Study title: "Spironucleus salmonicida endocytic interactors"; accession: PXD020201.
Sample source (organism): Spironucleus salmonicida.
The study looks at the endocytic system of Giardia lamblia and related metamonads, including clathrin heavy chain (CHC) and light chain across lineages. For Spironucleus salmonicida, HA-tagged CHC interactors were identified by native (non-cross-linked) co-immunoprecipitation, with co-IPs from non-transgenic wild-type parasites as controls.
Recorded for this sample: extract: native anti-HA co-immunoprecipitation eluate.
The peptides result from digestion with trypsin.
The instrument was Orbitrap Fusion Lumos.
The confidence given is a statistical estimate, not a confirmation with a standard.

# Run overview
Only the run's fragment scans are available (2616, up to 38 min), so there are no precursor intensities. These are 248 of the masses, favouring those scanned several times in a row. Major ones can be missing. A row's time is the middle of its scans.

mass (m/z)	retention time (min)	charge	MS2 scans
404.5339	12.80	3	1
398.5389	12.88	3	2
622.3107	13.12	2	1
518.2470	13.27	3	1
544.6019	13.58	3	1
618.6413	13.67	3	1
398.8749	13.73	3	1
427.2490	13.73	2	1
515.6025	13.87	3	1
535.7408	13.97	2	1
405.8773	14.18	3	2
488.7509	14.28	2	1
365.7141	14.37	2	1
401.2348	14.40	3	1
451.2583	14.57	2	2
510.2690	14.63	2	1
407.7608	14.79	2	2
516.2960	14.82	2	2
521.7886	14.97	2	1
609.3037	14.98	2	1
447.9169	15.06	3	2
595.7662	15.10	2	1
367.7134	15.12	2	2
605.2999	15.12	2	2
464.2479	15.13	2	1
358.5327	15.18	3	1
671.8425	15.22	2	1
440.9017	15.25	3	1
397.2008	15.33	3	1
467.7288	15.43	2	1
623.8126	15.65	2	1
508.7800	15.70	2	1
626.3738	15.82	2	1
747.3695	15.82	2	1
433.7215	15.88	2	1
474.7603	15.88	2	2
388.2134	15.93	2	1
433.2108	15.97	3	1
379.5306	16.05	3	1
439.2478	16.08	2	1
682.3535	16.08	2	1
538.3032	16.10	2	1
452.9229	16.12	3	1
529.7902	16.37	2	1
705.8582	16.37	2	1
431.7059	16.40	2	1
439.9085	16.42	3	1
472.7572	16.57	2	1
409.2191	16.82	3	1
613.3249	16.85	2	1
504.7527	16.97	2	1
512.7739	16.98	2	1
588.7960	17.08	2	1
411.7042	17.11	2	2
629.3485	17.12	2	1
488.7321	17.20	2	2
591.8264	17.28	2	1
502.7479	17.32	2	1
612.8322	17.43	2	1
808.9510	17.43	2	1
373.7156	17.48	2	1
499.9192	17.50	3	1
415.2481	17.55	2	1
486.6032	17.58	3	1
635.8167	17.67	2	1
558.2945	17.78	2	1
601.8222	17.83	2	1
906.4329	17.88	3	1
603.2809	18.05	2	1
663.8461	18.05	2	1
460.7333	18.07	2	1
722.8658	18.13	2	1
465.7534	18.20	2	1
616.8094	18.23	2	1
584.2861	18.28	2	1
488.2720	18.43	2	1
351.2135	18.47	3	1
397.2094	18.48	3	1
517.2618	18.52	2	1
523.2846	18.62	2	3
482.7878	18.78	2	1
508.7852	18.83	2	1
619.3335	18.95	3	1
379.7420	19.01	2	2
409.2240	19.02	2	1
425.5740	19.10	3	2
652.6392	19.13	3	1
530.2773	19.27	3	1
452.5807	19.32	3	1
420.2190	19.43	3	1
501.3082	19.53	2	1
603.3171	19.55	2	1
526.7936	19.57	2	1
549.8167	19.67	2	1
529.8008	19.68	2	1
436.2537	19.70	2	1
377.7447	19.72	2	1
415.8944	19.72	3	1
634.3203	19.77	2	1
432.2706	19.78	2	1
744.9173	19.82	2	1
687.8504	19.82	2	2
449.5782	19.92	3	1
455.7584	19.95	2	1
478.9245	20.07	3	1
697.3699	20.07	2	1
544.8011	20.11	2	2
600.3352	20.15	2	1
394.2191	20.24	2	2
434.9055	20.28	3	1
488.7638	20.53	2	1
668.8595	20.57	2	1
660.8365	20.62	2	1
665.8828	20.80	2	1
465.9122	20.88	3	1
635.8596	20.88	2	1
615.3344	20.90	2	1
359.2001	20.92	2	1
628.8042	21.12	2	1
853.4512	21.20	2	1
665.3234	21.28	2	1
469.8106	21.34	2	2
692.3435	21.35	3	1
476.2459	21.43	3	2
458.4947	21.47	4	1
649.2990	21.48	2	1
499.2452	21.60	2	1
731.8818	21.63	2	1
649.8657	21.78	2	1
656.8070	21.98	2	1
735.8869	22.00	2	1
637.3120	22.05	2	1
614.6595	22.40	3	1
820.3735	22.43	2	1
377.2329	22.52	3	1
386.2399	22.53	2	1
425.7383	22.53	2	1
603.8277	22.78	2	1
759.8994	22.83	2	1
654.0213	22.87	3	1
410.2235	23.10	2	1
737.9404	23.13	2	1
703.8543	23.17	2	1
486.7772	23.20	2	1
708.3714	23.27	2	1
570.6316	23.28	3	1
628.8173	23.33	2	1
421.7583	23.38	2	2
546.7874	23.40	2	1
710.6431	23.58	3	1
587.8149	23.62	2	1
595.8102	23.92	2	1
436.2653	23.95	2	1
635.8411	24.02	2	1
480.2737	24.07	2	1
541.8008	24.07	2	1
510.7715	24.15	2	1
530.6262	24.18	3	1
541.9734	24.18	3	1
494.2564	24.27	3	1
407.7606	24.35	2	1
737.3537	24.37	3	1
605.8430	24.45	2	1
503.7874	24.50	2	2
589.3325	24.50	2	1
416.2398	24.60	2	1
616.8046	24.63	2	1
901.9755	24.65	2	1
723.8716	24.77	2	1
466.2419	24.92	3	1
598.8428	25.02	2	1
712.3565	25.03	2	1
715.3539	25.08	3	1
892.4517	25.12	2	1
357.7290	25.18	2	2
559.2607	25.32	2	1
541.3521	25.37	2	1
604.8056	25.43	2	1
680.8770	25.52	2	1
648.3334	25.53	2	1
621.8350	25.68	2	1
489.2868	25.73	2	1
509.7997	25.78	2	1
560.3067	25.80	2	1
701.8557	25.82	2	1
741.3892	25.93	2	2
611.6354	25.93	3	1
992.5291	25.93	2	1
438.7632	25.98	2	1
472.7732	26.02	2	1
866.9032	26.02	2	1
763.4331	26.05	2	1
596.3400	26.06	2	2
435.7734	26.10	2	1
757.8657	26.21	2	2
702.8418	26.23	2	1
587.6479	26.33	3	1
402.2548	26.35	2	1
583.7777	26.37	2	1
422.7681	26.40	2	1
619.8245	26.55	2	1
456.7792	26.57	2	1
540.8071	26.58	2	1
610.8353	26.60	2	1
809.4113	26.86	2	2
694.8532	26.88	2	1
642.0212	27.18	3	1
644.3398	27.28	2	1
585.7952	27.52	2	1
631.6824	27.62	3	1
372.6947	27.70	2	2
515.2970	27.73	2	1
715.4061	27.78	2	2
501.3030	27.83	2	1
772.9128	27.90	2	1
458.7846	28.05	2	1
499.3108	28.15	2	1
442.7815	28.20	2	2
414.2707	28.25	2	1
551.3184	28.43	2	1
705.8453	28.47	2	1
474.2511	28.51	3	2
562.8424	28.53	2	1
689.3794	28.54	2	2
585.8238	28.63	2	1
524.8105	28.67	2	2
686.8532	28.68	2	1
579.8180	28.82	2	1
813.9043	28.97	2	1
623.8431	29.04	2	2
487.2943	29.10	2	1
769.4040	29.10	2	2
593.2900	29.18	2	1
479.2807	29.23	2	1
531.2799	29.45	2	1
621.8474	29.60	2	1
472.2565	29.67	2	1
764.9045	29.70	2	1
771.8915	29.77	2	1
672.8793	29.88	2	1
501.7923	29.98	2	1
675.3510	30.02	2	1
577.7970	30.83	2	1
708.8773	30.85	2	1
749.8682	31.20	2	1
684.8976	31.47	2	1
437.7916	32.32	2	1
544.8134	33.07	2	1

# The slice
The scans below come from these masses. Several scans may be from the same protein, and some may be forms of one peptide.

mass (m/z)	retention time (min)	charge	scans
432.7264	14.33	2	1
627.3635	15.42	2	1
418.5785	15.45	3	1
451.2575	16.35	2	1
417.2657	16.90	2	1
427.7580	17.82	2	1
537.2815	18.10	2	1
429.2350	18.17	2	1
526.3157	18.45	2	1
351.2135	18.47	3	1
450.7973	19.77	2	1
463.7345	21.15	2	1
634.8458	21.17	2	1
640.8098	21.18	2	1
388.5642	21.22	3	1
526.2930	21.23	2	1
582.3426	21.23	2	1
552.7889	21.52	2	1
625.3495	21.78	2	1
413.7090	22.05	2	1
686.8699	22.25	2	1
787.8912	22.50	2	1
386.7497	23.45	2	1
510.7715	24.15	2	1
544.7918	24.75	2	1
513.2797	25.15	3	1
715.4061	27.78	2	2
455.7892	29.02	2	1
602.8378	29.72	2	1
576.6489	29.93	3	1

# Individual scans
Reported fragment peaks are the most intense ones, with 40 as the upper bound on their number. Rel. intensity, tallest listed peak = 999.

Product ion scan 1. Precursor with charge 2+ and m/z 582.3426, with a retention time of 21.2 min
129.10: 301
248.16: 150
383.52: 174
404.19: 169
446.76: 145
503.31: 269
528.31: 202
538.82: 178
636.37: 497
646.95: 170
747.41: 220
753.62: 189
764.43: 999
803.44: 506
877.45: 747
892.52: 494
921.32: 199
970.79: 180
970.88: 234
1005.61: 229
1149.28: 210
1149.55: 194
Peaks accounted for:
* 248.16 = y2
* 636.37 = y5
* 764.43 = y6
* 892.52 = y7
* 446.76 = y7++
* 1005.61 = y8
* 503.31 = y8++
* 538.82 = y9++
* 528.31 = b5
* 803.44 = b7
* 129.10 = y1-H2O
* 747.41 = y6-NH3
* 404.19 = int QFQ
Candidate sequences:
1. SALKQFQITK - almost certain
From: Uncharacterized protein (SS50377_14935, V6LL49)

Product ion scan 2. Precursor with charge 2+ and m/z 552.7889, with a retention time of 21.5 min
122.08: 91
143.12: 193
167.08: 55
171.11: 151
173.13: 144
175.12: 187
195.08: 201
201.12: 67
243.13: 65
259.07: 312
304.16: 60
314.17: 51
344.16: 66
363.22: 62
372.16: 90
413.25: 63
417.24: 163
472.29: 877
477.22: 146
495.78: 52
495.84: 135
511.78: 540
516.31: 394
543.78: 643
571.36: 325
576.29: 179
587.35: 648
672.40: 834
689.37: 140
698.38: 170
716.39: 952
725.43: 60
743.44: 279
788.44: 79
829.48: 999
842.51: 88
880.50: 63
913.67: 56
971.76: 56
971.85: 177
Peaks accounted for:
* 175.12 = y1
* 304.16 = y2
* 417.24 = y3
* 516.31 = y4
* 587.35 = y5
* 716.39 = y6
* 829.48 = y7
* 698.38 = y6-H2O
* 259.07 = b2-NH3
* 372.16 = b3-NH3
* 543.78 = precursor-H2O++
* 143.12 = int AV-CO
* 171.11 = int AV
* 243.13 = int IE
* 314.17 = int IEA
Candidate sequences:
1. QM(+15.99)IEAVIER - almost certain
From: Alpha adaptin (SS50377_16114, V6LTJ7)

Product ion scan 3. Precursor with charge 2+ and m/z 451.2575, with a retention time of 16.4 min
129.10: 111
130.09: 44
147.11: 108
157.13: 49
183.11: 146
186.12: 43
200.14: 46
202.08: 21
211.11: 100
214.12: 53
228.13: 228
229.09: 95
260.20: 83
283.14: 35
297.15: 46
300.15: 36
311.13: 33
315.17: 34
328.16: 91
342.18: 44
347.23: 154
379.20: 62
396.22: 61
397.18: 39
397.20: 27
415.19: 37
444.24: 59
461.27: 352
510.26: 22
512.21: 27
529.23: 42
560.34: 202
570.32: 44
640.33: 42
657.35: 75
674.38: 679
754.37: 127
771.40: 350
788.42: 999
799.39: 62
Peaks accounted for:
* 147.11 = y1
* 260.20 = y2
* 347.23 = y3
* 461.27 = y4
* 560.34 = y5
* 674.38 = y6
* 788.42 = y7
* 228.13 = b2
* 342.18 = b3
* 129.10 = y1-H2O
* 130.09 = y1-NH3
* 444.24 = y4-NH3
* 657.35 = y6-NH3
* 771.40 = y7-NH3
* 211.11 = b2-NH3
* 200.14 = a2
* 186.12 = int NV-CO
* 202.08 = int NS
* 214.12 = int NV
* 229.09 = int NN
* 297.15 = int NSL-H2O
* 315.17 = int NSL
* 328.16 = int NNV
* 415.19 = int NVNS
Candidate sequences:
1. INNVNSLK - almost certain
From: Uncharacterized protein (SS50377_14935, V6LL49)

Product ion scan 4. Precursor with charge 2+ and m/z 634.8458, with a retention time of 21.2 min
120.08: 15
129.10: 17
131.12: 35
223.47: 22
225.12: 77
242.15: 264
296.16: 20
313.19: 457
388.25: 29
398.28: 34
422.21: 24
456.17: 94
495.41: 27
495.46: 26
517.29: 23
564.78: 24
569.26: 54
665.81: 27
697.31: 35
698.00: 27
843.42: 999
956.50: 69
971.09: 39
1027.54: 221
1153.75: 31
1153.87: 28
Peaks accounted for:
* 388.25 = y3
* 517.29 = y4
* 843.42 = y7
* 422.21 = y7++
* 956.50 = y8
* 1027.54 = y9
* 242.15 = b2
* 313.19 = b3
* 129.10 = y1-H2O
* 225.12 = b2-NH3
* 296.16 = b3-NH3
* 456.17 = int PNDE
* 569.26 = int PNDEL
* 697.31 = int PNDELQ
Candidate sequences:
1. IQAIPNDELQK - almost certain
From: Uncharacterized protein (SS50377_14935, V6LL49)

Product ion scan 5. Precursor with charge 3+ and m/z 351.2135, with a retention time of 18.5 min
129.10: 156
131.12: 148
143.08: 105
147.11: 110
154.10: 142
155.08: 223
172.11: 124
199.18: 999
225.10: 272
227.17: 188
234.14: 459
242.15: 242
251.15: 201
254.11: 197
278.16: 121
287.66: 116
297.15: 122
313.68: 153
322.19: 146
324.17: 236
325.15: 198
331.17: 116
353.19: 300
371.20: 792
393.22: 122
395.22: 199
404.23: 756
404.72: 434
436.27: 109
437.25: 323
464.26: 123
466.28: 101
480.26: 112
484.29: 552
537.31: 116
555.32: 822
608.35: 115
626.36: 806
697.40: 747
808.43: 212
Peaks accounted for:
* 147.11 = y1
* 234.14 = y2
* 371.20 = y3
* 484.29 = y4
* 555.32 = y5
* 278.16 = y5++
* 626.36 = y6
* 313.68 = y6++
* 697.40 = y7
* 227.17 = b2
* 129.10 = y1-H2O
* 353.19 = y3-H2O
* 466.28 = y4-H2O
* 537.31 = y5-H2O
* 608.35 = y6-H2O
* 808.43 = y8-NH3
* 404.23 = y8-H2O++
* 404.72 = y8-NH3++
* 199.18 = a2
* 143.08 = int AA
* 225.10 = int HS
* 242.15 = int LQ
* 251.15 = int LH
* 322.19 = int ALH
* 393.22 = int AALH
Candidate sequences:
1. LLQAAALHSK - almost certain
From: Uncharacterized protein (SS50377_14935, V6LL49)

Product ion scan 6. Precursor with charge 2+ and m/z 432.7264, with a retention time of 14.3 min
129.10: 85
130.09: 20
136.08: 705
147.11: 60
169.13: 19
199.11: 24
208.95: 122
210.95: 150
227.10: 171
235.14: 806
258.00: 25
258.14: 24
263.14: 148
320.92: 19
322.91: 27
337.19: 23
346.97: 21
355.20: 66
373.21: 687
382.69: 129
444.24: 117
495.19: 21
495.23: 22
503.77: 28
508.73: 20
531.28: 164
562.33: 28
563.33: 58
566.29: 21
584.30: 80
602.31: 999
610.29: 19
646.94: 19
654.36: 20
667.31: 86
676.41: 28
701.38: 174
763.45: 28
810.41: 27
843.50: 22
Peaks accounted for:
* 147.11 = y1
* 373.21 = y3
* 444.24 = y4
* 531.28 = y5
* 602.31 = y6
* 701.38 = y7
* 263.14 = b2
* 129.10 = y1-H2O
* 130.09 = y1-NH3
* 258.14 = y2-H2O
* 355.20 = y3-H2O
* 584.30 = y6-H2O
* 235.14 = a2
* 199.11 = int PE-CO
* 227.10 = int PE
* 136.08 = Imm-Y
Candidate sequences:
1. YVASAPEK - almost certain
From: Protein phosphatase 2A regulatory subunit (SS50377_14596, V6LMS8)

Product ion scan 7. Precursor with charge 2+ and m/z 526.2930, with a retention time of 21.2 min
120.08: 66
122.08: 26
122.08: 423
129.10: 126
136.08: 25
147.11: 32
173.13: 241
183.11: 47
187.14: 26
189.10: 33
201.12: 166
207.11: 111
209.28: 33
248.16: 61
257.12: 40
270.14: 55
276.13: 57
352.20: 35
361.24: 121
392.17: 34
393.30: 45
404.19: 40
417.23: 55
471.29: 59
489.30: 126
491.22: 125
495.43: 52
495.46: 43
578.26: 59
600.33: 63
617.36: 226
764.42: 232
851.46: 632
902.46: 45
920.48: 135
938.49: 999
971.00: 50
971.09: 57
Peaks accounted for:
* 147.11 = y1
* 248.16 = y2
* 361.24 = y3
* 489.30 = y4
* 617.36 = y5
* 764.42 = y6
* 851.46 = y7
* 938.49 = y8
* 201.12 = b2
* 129.10 = y1-H2O
* 471.29 = y4-H2O
* 600.33 = y5-NH3
* 417.23 = y7-H2O++
* 920.48 = y8-H2O
* 183.11 = b2-H2O
* 270.14 = b3-H2O
* 173.13 = a2
* 257.12 = int QQ
* 276.13 = int FQ
* 404.19 = int FQQ
* 491.22 = int SFQQ
* 120.08 = Imm-F
Candidate sequences:
1. ISSFQQITK - almost certain
From: Uncharacterized protein (SS50377_15357, V6LJN6)

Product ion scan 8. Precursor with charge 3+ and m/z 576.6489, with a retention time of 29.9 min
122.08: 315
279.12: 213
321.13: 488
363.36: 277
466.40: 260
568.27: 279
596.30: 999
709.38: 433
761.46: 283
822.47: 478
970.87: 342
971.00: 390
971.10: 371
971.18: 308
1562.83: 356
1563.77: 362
Peaks accounted for:
* 596.30 = y5
* 709.38 = y6
* 822.47 = y7
* 568.27 = b5
Candidate sequences:
1. TESHLPLQLLANTYK - highly likely
From: Uncharacterized protein (SS50377_14935, V6LL49)

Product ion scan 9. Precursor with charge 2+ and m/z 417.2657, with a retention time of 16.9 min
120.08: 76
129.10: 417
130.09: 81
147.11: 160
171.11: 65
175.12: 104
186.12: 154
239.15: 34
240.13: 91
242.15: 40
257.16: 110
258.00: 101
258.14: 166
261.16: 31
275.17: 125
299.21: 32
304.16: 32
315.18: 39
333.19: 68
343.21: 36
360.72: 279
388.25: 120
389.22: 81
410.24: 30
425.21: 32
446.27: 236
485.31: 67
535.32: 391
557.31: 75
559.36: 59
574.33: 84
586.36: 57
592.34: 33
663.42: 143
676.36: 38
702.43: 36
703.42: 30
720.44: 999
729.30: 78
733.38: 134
Peaks accounted for:
* 147.11 = y1
* 275.17 = y2
* 388.25 = y3
* 535.32 = y4
* 663.42 = y5
* 720.44 = y6
* 360.72 = y6++
* 171.11 = b2
* 299.21 = b3
* 446.27 = b4
* 559.36 = b5
* 129.10 = y1-H2O
* 130.09 = y1-NH3
* 257.16 = y2-H2O
* 258.14 = y2-NH3
* 703.42 = y6-NH3
* 186.12 = int GK
* 242.15 = int IQ
* 261.16 = int FI
* 333.19 = int GKF
* 389.22 = int FIQ
* 120.08 = Imm-F
Candidate sequences:
1. IGKFIQK - almost certain
From: Uncharacterized protein (SS50377_14935, V6LL49)

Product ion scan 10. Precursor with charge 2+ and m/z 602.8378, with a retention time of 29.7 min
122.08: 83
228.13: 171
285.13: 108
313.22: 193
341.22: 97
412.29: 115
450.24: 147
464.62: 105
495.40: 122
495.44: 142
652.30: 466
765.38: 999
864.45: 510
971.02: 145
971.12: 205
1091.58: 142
Peaks accounted for:
* 450.24 = y3
* 652.30 = y5
* 765.38 = y6
* 864.45 = y7
* 1091.58 = y10
* 228.13 = b3
* 341.22 = b4
* 313.22 = a4
Candidate sequences:
1. LGGLVLSDFQR - almost certain
From: Protein phosphatase 2A regulatory subunit (SS50377_14596, V6LMS8)

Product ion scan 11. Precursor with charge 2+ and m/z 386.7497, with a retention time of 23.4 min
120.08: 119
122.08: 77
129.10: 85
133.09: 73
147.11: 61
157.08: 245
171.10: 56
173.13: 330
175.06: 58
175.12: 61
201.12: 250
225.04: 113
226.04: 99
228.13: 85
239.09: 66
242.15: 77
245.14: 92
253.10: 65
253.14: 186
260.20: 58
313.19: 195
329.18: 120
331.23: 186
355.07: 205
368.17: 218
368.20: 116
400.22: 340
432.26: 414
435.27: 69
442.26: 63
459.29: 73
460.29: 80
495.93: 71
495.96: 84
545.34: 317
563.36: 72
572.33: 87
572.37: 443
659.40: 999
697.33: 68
Peaks accounted for:
* 147.11 = y1
* 260.20 = y2
* 331.23 = y3
* 459.29 = y4
* 572.37 = y5
* 659.40 = y6
* 201.12 = b2
* 442.26 = b4
* 129.10 = y1-H2O
* 173.13 = a2
* 313.19 = int LQA
* 329.18 = int SLQ
* 400.22 = int SLQA
Candidate sequences:
1. LSLQAIK - highly likely
From: Protein phosphatase 2A regulatory subunit (SS50377_14596, V6LMS8)

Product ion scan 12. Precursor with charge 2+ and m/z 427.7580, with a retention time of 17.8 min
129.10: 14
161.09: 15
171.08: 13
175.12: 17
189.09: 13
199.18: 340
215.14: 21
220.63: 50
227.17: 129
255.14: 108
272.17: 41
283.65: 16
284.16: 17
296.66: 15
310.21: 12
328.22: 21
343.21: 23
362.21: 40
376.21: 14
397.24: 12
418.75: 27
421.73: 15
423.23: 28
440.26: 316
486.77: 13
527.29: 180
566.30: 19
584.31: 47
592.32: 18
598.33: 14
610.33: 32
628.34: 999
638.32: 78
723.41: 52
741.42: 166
Peaks accounted for:
* 175.12 = y1
* 272.17 = y2
* 343.21 = y3
* 440.26 = y4
* 220.63 = y4++
* 527.29 = y5
* 628.34 = y6
* 741.42 = y7
* 227.17 = b2
* 328.22 = b3
* 255.14 = y2-NH3
* 423.23 = y4-NH3
* 610.33 = y6-H2O
* 723.41 = y7-H2O
* 362.21 = y7-H2O++
* 310.21 = b3-H2O
* 397.24 = b4-H2O
* 199.18 = a2
* 418.75 = precursor-H2O++
* 161.09 = int TS-CO
* 171.08 = int TS-H2O
* 189.09 = int TS
* 215.14 = int LT
Candidate sequences:
1. ILTSPAPR - almost certain
From: Protein phosphatase 2A regulatory subunit (SS50377_14596, V6LMS8)

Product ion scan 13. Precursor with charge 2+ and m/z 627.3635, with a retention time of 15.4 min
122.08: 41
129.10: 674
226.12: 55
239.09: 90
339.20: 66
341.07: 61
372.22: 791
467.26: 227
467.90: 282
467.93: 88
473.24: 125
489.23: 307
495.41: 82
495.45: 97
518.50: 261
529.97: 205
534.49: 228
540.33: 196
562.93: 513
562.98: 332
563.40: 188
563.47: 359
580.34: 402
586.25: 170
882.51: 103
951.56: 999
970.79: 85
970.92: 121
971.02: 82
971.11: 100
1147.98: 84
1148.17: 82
Peaks accounted for:
* 372.22 = y3
* 951.56 = y8
* 540.33 = y9++
* 882.51 = b8
* 129.10 = y1-H2O
* 339.20 = int PIQ
* 467.26 = int PIQQ
* 580.34 = int PIQQI
Candidate sequences:
1. SSKPIQQIPQK - highly likely
From: Uncharacterized protein (SS50377_14935, V6LL49)

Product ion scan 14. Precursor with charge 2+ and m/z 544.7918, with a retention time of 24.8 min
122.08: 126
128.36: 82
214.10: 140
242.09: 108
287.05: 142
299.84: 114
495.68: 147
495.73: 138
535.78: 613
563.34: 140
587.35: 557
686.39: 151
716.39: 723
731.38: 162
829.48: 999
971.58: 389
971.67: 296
Relative to scan 2, the neutral mass is about 15.99 Da lighter. The peaks in common include scan 2's y5, y6 and y7.
Peaks accounted for:
* 587.35 = y5
* 716.39 = y6
* 829.48 = y7
* 242.09 = b2-H2O
* 535.78 = precursor-H2O++
Candidate sequences:
1. QMIEAVIER - highly likely
From: Alpha adaptin (SS50377_16114, V6LTJ7)

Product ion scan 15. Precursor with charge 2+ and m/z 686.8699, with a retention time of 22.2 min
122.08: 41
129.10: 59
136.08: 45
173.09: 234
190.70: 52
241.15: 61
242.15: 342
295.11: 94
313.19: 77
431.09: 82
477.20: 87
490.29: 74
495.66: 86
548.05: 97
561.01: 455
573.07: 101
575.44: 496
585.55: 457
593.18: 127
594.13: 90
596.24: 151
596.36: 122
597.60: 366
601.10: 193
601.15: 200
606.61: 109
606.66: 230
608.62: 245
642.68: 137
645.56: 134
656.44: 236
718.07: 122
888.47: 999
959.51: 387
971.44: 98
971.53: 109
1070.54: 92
Peaks accounted for:
* 490.29 = y4
* 888.47 = y8
* 959.51 = y9
* 173.09 = b2
* 129.10 = y1-H2O
* 1070.54 = y10-NH3
* 313.19 = int ALQ
Candidate sequences:
1. TALQAPTAEEITK - highly likely
From: Reverse transcriptase (RNA-dependent DNA polymerase) (SS50377_23221, A0A9P8RZW7)

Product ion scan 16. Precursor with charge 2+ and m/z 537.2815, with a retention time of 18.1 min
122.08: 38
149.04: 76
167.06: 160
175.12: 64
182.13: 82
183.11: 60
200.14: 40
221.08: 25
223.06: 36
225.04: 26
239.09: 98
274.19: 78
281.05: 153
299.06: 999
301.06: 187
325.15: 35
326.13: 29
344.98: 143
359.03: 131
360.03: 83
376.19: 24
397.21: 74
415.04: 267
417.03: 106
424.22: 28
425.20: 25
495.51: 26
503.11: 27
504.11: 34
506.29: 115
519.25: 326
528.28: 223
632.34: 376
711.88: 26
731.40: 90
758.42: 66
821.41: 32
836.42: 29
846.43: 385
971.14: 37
Peaks accounted for:
* 175.12 = y1
* 519.25 = y4
* 632.34 = y5
* 731.40 = y6
* 846.43 = y7
* 325.15 = b3-H2O
* 326.13 = b3-NH3
* 424.22 = b4-H2O
* 425.20 = b4-NH3
* 200.14 = a2
* 528.28 = precursor-H2O++
Candidate sequences:
1. QVDVISQER - almost certain
From: PTHB1 N-terminus-containing protein (SS50377_12205, V6M3E6)

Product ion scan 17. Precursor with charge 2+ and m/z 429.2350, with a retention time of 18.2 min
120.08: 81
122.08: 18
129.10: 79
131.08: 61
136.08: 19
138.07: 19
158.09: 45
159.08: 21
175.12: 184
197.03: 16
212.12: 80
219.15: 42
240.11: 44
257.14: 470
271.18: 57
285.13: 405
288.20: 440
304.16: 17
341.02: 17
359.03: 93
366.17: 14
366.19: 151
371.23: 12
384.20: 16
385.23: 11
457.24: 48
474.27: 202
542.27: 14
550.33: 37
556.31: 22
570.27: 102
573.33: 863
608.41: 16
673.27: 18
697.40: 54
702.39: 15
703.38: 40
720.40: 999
Peaks accounted for:
* 175.12 = y1
* 288.20 = y2
* 474.27 = y4
* 573.33 = y5
* 720.40 = y6
* 285.13 = b2
* 384.20 = b3
* 570.27 = b5
* 158.09 = y1-NH3
* 271.18 = y2-NH3
* 457.24 = y4-NH3
* 556.31 = y5-NH3
* 702.39 = y6-H2O
* 703.38 = y6-NH3
* 366.19 = b3-H2O
* 257.14 = a2
* 542.27 = a5
* 304.16 = int FVG
* 120.08 = Imm-F
Candidate sequences:
1. HFVGEIR - almost certain
From: Alpha adaptin (SS50377_16114, V6LTJ7)

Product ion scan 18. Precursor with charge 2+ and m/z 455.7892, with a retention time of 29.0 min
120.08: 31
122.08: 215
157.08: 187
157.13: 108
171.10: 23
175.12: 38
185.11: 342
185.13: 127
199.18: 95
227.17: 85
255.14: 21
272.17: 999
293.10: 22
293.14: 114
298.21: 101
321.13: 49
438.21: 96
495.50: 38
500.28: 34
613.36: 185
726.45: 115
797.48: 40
Peaks accounted for:
* 175.12 = y1
* 272.17 = y2
* 500.28 = y4
* 613.36 = y5
* 726.45 = y6
* 797.48 = y7
* 185.13 = b2
* 298.21 = b3
* 255.14 = y2-NH3
* 157.13 = a2
* 199.18 = int IL-CO
* 227.17 = int IL
Candidate sequences:
1. LAILLDPR - almost certain
From: Uncharacterized protein (SS50377_14935, V6LL49)

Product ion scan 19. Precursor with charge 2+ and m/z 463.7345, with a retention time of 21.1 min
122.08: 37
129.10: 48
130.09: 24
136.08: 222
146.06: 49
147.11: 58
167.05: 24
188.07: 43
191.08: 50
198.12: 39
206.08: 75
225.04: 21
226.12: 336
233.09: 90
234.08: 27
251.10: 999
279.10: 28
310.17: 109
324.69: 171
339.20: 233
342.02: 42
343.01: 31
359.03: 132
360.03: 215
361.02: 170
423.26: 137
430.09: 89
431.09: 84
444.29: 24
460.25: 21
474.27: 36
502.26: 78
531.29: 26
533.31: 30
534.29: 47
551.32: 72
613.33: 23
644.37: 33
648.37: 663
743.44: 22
Peaks accounted for:
* 147.11 = y1
* 310.17 = y2
* 423.26 = y3
* 551.32 = y4
* 648.37 = y5
* 324.69 = y5++
* 279.10 = b2
* 129.10 = y1-H2O
* 130.09 = y1-NH3
* 533.31 = y4-H2O
* 534.29 = y4-NH3
* 251.10 = a2
* 198.12 = int PQ-CO
* 226.12 = int PQ
* 339.20 = int PQI
* 502.26 = int YPQI
* 136.08 = Imm-Y
Candidate sequences:
1. DYPQIYK - highly likely
From: Uncharacterized protein (SS50377_14935, V6LL49)

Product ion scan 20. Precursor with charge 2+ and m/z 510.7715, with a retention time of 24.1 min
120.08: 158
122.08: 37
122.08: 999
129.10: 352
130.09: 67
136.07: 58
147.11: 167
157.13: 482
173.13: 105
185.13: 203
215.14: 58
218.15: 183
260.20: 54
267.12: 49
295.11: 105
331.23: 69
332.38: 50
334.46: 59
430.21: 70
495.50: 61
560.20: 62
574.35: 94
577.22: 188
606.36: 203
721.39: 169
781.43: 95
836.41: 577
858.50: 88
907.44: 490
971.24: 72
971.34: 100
Peaks accounted for:
* 147.11 = y1
* 260.20 = y2
* 331.23 = y3
* 606.36 = y5
* 721.39 = y6
* 836.41 = y7
* 907.44 = y8
* 185.13 = b2
* 129.10 = y1-H2O
* 130.09 = y1-NH3
* 157.13 = a2
* 120.08 = Imm-F
Candidate sequences:
1. LADDFQALK - almost certain
From: Uncharacterized protein (SS50377_15357, V6LJN6)

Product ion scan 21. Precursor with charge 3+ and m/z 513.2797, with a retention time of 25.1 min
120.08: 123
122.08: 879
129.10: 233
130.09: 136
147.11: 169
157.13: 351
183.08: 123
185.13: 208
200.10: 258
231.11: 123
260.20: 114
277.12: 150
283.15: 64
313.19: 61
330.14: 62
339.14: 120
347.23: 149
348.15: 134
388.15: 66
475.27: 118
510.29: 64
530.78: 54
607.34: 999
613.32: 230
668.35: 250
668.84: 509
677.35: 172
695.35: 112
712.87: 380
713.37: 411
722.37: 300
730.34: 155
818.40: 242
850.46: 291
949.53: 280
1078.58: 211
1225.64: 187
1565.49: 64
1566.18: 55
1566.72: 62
Peaks accounted for:
* 147.11 = y1
* 260.20 = y2
* 347.23 = y3
* 510.29 = y4
* 607.34 = y5
* 722.37 = y6
* 850.46 = y7
* 949.53 = y8
* 475.27 = y8++
* 1078.58 = y9
* 1225.64 = y10
* 613.32 = y10++
* 677.35 = y11++
* 712.87 = y12++
* 185.13 = b2
* 313.19 = b3
* 129.10 = y1-H2O
* 130.09 = y1-NH3
* 530.78 = y9-H2O++
* 668.35 = y11-H2O++
* 668.84 = y11-NH3++
* 157.13 = a2
* 200.10 = int AQ
* 277.12 = int FE
* 330.14 = int PYS-H2O
* 348.15 = int PYS
* 120.08 = Imm-F
* 713.37 = y12++ isotope
Candidate sequences:
1. LAQFEVKDPYSIK - almost certain
From: Protein phosphatase 2A regulatory subunit (SS50377_14596, V6LMS8)

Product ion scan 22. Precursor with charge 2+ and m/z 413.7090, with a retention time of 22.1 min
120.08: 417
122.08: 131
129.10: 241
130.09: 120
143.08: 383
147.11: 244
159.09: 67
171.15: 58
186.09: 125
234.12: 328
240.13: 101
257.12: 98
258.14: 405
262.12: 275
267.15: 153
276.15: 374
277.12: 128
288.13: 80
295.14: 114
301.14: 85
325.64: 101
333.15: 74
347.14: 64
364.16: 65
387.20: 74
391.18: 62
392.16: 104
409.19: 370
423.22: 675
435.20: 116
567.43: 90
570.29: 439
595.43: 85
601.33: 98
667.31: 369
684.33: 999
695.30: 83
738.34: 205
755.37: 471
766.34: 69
Peaks accounted for:
* 147.11 = y1
* 276.15 = y2
* 423.22 = y3
* 570.29 = y4
* 684.33 = y5
* 755.37 = y6
* 143.08 = b2
* 257.12 = b3
* 129.10 = y1-H2O
* 130.09 = y1-NH3
* 258.14 = y2-H2O
* 667.31 = y5-NH3
* 738.34 = y6-NH3
* 186.09 = int AN
* 234.12 = int NF-CO
* 262.12 = int NF
* 267.15 = int FF-CO
* 277.12 = int FE
* 295.14 = int FF
* 333.15 = int ANF
* 409.19 = int NFF
* 120.08 = Imm-F
Candidate sequences:
1. AANFFEK - almost certain
From: Uncharacterized protein (SS50377_14935, V6LL49)

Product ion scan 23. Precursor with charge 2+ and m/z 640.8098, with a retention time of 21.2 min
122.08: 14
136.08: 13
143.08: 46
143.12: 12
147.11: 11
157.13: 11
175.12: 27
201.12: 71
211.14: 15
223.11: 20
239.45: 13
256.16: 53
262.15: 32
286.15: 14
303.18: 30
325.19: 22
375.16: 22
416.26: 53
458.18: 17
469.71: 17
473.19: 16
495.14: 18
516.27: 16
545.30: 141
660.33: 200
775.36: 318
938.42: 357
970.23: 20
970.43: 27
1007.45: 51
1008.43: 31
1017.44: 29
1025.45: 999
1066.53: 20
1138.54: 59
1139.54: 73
Peaks accounted for:
* 175.12 = y1
* 303.18 = y2
* 416.26 = y3
* 545.30 = y4
* 660.33 = y5
* 775.36 = y6
* 938.42 = y7
* 469.71 = y7++
* 1025.45 = y8
* 1138.54 = y9
* 143.08 = b2
* 256.16 = b3
* 286.15 = y2-NH3
* 1007.45 = y8-H2O
* 1008.43 = y8-NH3
* 325.19 = b4-H2O
* 201.12 = int IS
* 473.19 = int DDEL
* 136.08 = Imm-Y
* 1139.54 = y9 isotope
Candidate sequences:
1. AAISYDDELQR - almost certain
From: Alpha adaptin (SS50377_16114, V6LTJ7)

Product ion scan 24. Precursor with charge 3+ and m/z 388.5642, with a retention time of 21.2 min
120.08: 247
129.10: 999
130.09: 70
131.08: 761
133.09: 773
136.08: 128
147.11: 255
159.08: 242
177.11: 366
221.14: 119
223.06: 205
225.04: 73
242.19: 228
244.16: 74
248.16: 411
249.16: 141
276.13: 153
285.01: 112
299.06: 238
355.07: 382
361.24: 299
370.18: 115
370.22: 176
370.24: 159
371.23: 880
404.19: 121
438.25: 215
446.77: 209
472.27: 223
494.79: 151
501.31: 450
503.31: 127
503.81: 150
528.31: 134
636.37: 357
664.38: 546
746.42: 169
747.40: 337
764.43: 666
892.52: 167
The same neutral mass as scan 1, in a different charge state and at about the same time. Recurring here: scan 1's b5, y2, y5, y6, y7, y7++ and y8++.
Peaks accounted for:
* 147.11 = y1
* 248.16 = y2
* 361.24 = y3
* 636.37 = y5
* 764.43 = y6
* 892.52 = y7
* 446.77 = y7++
* 503.31 = y8++
* 159.08 = b2
* 528.31 = b5
* 129.10 = y1-H2O
* 130.09 = y1-NH3
* 472.27 = y4-NH3
* 746.42 = y6-H2O
* 747.40 = y6-NH3
* 438.25 = y7-NH3++
* 494.79 = y8-NH3++
* 131.08 = a2
* 244.16 = a3
* 242.19 = int LK
* 276.13 = int QF
* 370.24 = int LKQ
* 404.19 = int QFQ
* 120.08 = Imm-F
* 503.81 = y8++ isotope
Candidate sequences:
1. SALKQFQITK - almost certain
From: Uncharacterized protein (SS50377_14935, V6LL49)

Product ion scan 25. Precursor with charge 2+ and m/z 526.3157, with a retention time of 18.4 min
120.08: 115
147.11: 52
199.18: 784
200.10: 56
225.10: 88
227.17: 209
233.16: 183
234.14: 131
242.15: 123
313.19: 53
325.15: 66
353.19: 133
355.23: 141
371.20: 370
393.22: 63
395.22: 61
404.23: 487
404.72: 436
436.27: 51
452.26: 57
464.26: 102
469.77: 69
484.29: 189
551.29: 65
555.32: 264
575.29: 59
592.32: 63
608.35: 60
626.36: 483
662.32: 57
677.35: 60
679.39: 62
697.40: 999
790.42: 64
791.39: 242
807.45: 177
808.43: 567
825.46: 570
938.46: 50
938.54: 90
The same neutral mass as scan 5, in a different charge state and at about the same time. The peaks in common include that scan's b2, y1, y2, y3, y4, y5, y6 and y7.
Peaks accounted for:
* 147.11 = y1
* 234.14 = y2
* 371.20 = y3
* 484.29 = y4
* 555.32 = y5
* 626.36 = y6
* 697.40 = y7
* 825.46 = y8
* 938.54 = y9
* 469.77 = y9++
* 227.17 = b2
* 355.23 = b3
* 353.19 = y3-H2O
* 608.35 = y6-H2O
* 807.45 = y8-H2O
* 808.43 = y8-NH3
* 404.23 = y8-H2O++
* 404.72 = y8-NH3++
* 199.18 = a2
* 200.10 = int QA
* 225.10 = int HS
* 242.15 = int LQ
* 313.19 = int LQA
* 393.22 = int AALH
Candidate sequences:
1. LLQAAALHSK - almost certain
From: Uncharacterized protein (SS50377_14935, V6LL49)

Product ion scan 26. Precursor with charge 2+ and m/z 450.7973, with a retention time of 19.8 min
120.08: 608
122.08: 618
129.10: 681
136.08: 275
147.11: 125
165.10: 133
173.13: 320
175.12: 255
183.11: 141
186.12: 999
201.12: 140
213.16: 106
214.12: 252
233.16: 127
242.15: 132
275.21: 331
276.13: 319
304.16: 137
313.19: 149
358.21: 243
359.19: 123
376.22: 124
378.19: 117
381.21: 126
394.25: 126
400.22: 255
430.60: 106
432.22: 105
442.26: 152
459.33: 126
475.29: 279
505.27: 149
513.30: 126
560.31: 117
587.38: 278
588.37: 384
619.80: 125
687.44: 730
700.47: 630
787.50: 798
Against scan 11, this peptide measures about 128.10 Da heavier. Shared peaks include that scan's b2, b4 and y1. Shifted by that mass: scan 11's y3 to 459.33 (y4 here), y4 to 587.38 (y5 here), y5 to 700.47 (y6 here), y6 to 787.50 (y7 here).
Peaks accounted for:
* 147.11 = y1
* 275.21 = y2
* 459.33 = y4
* 587.38 = y5
* 700.47 = y6
* 787.50 = y7
* 394.25 = y7++
* 201.12 = b2
* 442.26 = b4
* 513.30 = b5
* 129.10 = y1-H2O
* 183.11 = b2-H2O
* 173.13 = a2
* 313.19 = int LQA
* 400.22 = int SLQA
Candidate sequences:
1. LSLQAIKK - almost certain
From: Protein phosphatase 2A regulatory subunit (SS50377_14596, V6LMS8)

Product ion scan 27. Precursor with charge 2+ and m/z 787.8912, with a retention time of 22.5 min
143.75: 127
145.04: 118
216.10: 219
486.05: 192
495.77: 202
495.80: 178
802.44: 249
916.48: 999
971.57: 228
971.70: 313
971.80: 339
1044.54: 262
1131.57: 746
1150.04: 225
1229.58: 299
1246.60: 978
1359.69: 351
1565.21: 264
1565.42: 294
Peaks accounted for:
* 802.44 = y7
* 916.48 = y8
* 1044.54 = y9
* 1131.57 = y10
* 1246.60 = y11
* 1359.69 = y12
* 216.10 = b2
* 1229.58 = y11-NH3
Candidate sequences:
1. SQIDSQNATNDILR - highly likely
From: Protein phosphatase 2A regulatory subunit (SS50377_14596, V6LMS8)

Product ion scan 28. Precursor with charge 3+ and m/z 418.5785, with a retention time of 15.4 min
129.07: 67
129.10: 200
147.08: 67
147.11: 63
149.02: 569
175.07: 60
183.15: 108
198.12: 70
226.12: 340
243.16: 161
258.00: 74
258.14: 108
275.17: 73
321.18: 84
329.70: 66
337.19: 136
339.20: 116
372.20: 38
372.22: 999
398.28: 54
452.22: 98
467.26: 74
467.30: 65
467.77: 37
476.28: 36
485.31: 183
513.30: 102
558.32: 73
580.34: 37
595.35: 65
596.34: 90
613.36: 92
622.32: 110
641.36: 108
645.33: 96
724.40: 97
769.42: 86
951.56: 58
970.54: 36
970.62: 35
Peaks accounted for:
* 147.11 = y1
* 275.17 = y2
* 372.22 = y3
* 485.31 = y4
* 243.16 = y4++
* 613.36 = y5
* 951.56 = y8
* 476.28 = y8++
* 175.07 = b2
* 513.30 = b5
* 641.36 = b6
* 321.18 = b6++
* 769.42 = b7
* 129.10 = y1-H2O
* 258.14 = y2-NH3
* 467.30 = y4-H2O
* 596.34 = y5-NH3
* 724.40 = y6-NH3
* 467.77 = y8-NH3++
* 147.08 = a2
* 198.12 = int PQ-CO
* 226.12 = int PQ
* 339.20 = int PIQ
* 467.26 = int PIQQ
* 580.34 = int PIQQI
Candidate sequences:
1. SSKPIQQIPQK - almost certain
From: Uncharacterized protein (SS50377_14935, V6LL49)

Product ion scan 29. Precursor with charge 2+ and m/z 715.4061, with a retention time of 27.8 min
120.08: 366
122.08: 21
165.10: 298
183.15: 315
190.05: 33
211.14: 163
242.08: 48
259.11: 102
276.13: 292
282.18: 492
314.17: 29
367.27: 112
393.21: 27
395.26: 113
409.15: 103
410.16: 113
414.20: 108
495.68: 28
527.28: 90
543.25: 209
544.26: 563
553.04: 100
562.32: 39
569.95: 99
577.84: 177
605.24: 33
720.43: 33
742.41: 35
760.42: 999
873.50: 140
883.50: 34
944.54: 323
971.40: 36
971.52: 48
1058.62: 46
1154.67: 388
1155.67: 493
Peaks accounted for:
* 562.32 = y5
* 760.42 = y7
* 873.50 = y8
* 944.54 = y9
* 1154.67 = y11
* 577.84 = y11++
* 276.13 = b2
* 742.41 = y7-H2O
* 259.11 = b2-NH3
* 183.15 = int PI-CO
* 211.14 = int PI
* 282.18 = int PIA
* 395.26 = int PIAI
* 414.20 = int PTSQ
* 527.28 = int PTSQI
* 120.08 = Imm-F
* 1155.67 = y11 isotope
Candidate sequences:
1. FQPIAIPTSQISK - highly likely
From: PTHB1 N-terminus-containing protein (SS50377_12205, V6M3E6)

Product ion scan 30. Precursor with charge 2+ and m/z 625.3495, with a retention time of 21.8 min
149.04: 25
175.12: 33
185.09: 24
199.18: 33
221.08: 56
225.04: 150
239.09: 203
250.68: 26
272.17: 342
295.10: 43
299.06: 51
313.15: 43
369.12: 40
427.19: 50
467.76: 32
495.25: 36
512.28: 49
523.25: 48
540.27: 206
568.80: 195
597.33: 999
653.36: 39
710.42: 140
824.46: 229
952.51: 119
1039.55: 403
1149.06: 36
Peaks accounted for:
* 175.12 = y1
* 272.17 = y2
* 597.33 = y5
* 710.42 = y6
* 824.46 = y7
* 952.51 = y8
* 1039.55 = y9
* 568.80 = y10++
* 540.27 = b5
* 653.36 = b6
* 467.76 = y8-H2O++
* 523.25 = b5-NH3
* 512.28 = a5
* 185.09 = int PS
* 313.15 = int PSQ
* 427.19 = int PSQN
Candidate sequences:
1. LPSQNIPVEPR - almost certain
From: Reverse transcriptase (RNA-dependent DNA polymerase) (SS50377_23221, A0A9P8RZW7)

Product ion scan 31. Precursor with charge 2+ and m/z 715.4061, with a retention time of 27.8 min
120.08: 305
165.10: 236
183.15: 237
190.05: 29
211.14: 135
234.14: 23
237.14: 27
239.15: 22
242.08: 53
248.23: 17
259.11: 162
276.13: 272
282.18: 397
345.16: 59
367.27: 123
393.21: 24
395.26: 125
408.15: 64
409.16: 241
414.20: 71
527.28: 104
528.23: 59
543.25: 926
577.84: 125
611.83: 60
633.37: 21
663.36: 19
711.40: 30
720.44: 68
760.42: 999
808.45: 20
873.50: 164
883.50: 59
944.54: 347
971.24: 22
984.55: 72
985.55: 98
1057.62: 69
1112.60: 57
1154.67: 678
Same precursor as scan 29 and at about the same time. Recurring here: that scan's b2, y7, y8, y9, y11 and y11++.
Peaks accounted for:
* 234.14 = y2
* 663.36 = y6
* 760.42 = y7
* 873.50 = y8
* 944.54 = y9
* 1057.62 = y10
* 1154.67 = y11
* 577.84 = y11++
* 276.13 = b2
* 259.11 = b2-NH3
* 183.15 = int PI-CO
* 211.14 = int PI
* 282.18 = int PIA
* 395.26 = int PIAI
* 414.20 = int PTSQ
* 527.28 = int PTSQI
* 120.08 = Imm-F
Candidate sequences:
1. FQPIAIPTSQISK - almost certain
From: PTHB1 N-terminus-containing protein (SS50377_12205, V6M3E6)

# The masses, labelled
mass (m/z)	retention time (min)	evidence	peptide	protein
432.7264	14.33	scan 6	YVASAPEK	Protein phosphatase 2A regulatory subunit (V6LMS8)
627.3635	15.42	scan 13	SSKPIQQIPQK	Uncharacterized protein (V6LL49)
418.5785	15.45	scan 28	SSKPIQQIPQK	Uncharacterized protein (V6LL49)
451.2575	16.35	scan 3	INNVNSLK	Uncharacterized protein (V6LL49)
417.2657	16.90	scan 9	IGKFIQK	Uncharacterized protein (V6LL49)
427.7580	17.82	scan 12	ILTSPAPR	Protein phosphatase 2A regulatory subunit (V6LMS8)
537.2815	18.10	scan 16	QVDVISQER	PTHB1 N-terminus-containing protein (V6M3E6)
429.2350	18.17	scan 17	HFVGEIR	Alpha adaptin (V6LTJ7)
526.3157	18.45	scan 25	LLQAAALHSK	Uncharacterized protein (V6LL49)
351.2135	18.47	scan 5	LLQAAALHSK	Uncharacterized protein (V6LL49)
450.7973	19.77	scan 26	LSLQAIKK	Protein phosphatase 2A regulatory subunit (V6LMS8)
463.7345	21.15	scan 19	DYPQIYK	Uncharacterized protein (V6LL49)
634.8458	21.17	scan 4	IQAIPNDELQK	Uncharacterized protein (V6LL49)
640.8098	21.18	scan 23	AAISYDDELQR	Alpha adaptin (V6LTJ7)
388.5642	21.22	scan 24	SALKQFQITK	Uncharacterized protein (V6LL49)
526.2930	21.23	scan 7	ISSFQQITK	Uncharacterized protein (V6LJN6)
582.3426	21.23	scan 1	SALKQFQITK	Uncharacterized protein (V6LL49)
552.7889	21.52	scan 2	QM(+15.99)IEAVIER	Alpha adaptin (V6LTJ7)
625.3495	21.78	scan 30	LPSQNIPVEPR	Reverse transcriptase (RNA-dependent DNA polymerase) (A0A9P8RZW7)
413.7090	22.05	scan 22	AANFFEK	Uncharacterized protein (V6LL49)
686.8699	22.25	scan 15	TALQAPTAEEITK	Reverse transcriptase (RNA-dependent DNA polymerase) (A0A9P8RZW7)
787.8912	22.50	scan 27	SQIDSQNATNDILR	Protein phosphatase 2A regulatory subunit (V6LMS8)
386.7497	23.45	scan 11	LSLQAIK	Protein phosphatase 2A regulatory subunit (V6LMS8)
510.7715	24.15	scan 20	LADDFQALK	Uncharacterized protein (V6LJN6)
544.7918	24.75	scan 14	QMIEAVIER	Alpha adaptin (V6LTJ7)
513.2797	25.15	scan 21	LAQFEVKDPYSIK	Protein phosphatase 2A regulatory subunit (V6LMS8)
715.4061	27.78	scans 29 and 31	FQPIAIPTSQISK	PTHB1 N-terminus-containing protein (V6M3E6)
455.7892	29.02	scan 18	LAILLDPR	Uncharacterized protein (V6LL49)
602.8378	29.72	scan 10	LGGLVLSDFQR	Protein phosphatase 2A regulatory subunit (V6LMS8)
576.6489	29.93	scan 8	TESHLPLQLLANTYK	Uncharacterized protein (V6LL49)

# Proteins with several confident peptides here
- Scans 1, 3, 4, 5, 8, 9, 13, 18, 19, 22, 24, 25 and 28: 10 peptides of Uncharacterized protein (SS50377_14935, V6LL49). These scans cover residues 10-20, 50-56, 115-139, 181-187, 400-407, 480-489, 539-546, 721-731 and 788-794 of its 808 residues.
- Scans 2, 14, 17 and 23: 3 peptides of Alpha adaptin (SS50377_16114, V6LTJ7). These scans cover residues 10-27 and 283-291 of its 650 residues.
- Scans 6, 10, 11, 12, 21, 26 and 27: 7 peptides of Protein phosphatase 2A regulatory subunit (SS50377_14596, V6LMS8). These scans cover residues 104-111, 246-259, 438-448, 629-636 and 653-673 of its 709 residues.
- Scans 7 and 20: 2 peptides of Uncharacterized protein (SS50377_15357, V6LJN6). These scans cover residues 100-108 and 331-339 of its 551 residues.
- Scans 15 and 30: 2 peptides of Reverse transcriptase (RNA-dependent DNA polymerase) (SS50377_23221, A0A9P8RZW7). These scans cover residues 229-239 and 538-550 of its 1186 residues.
- Scans 16, 29 and 31: 2 peptides of PTHB1 N-terminus-containing protein (SS50377_12205, V6M3E6). These scans cover residues 445-457 and 789-797 of its 822 residues.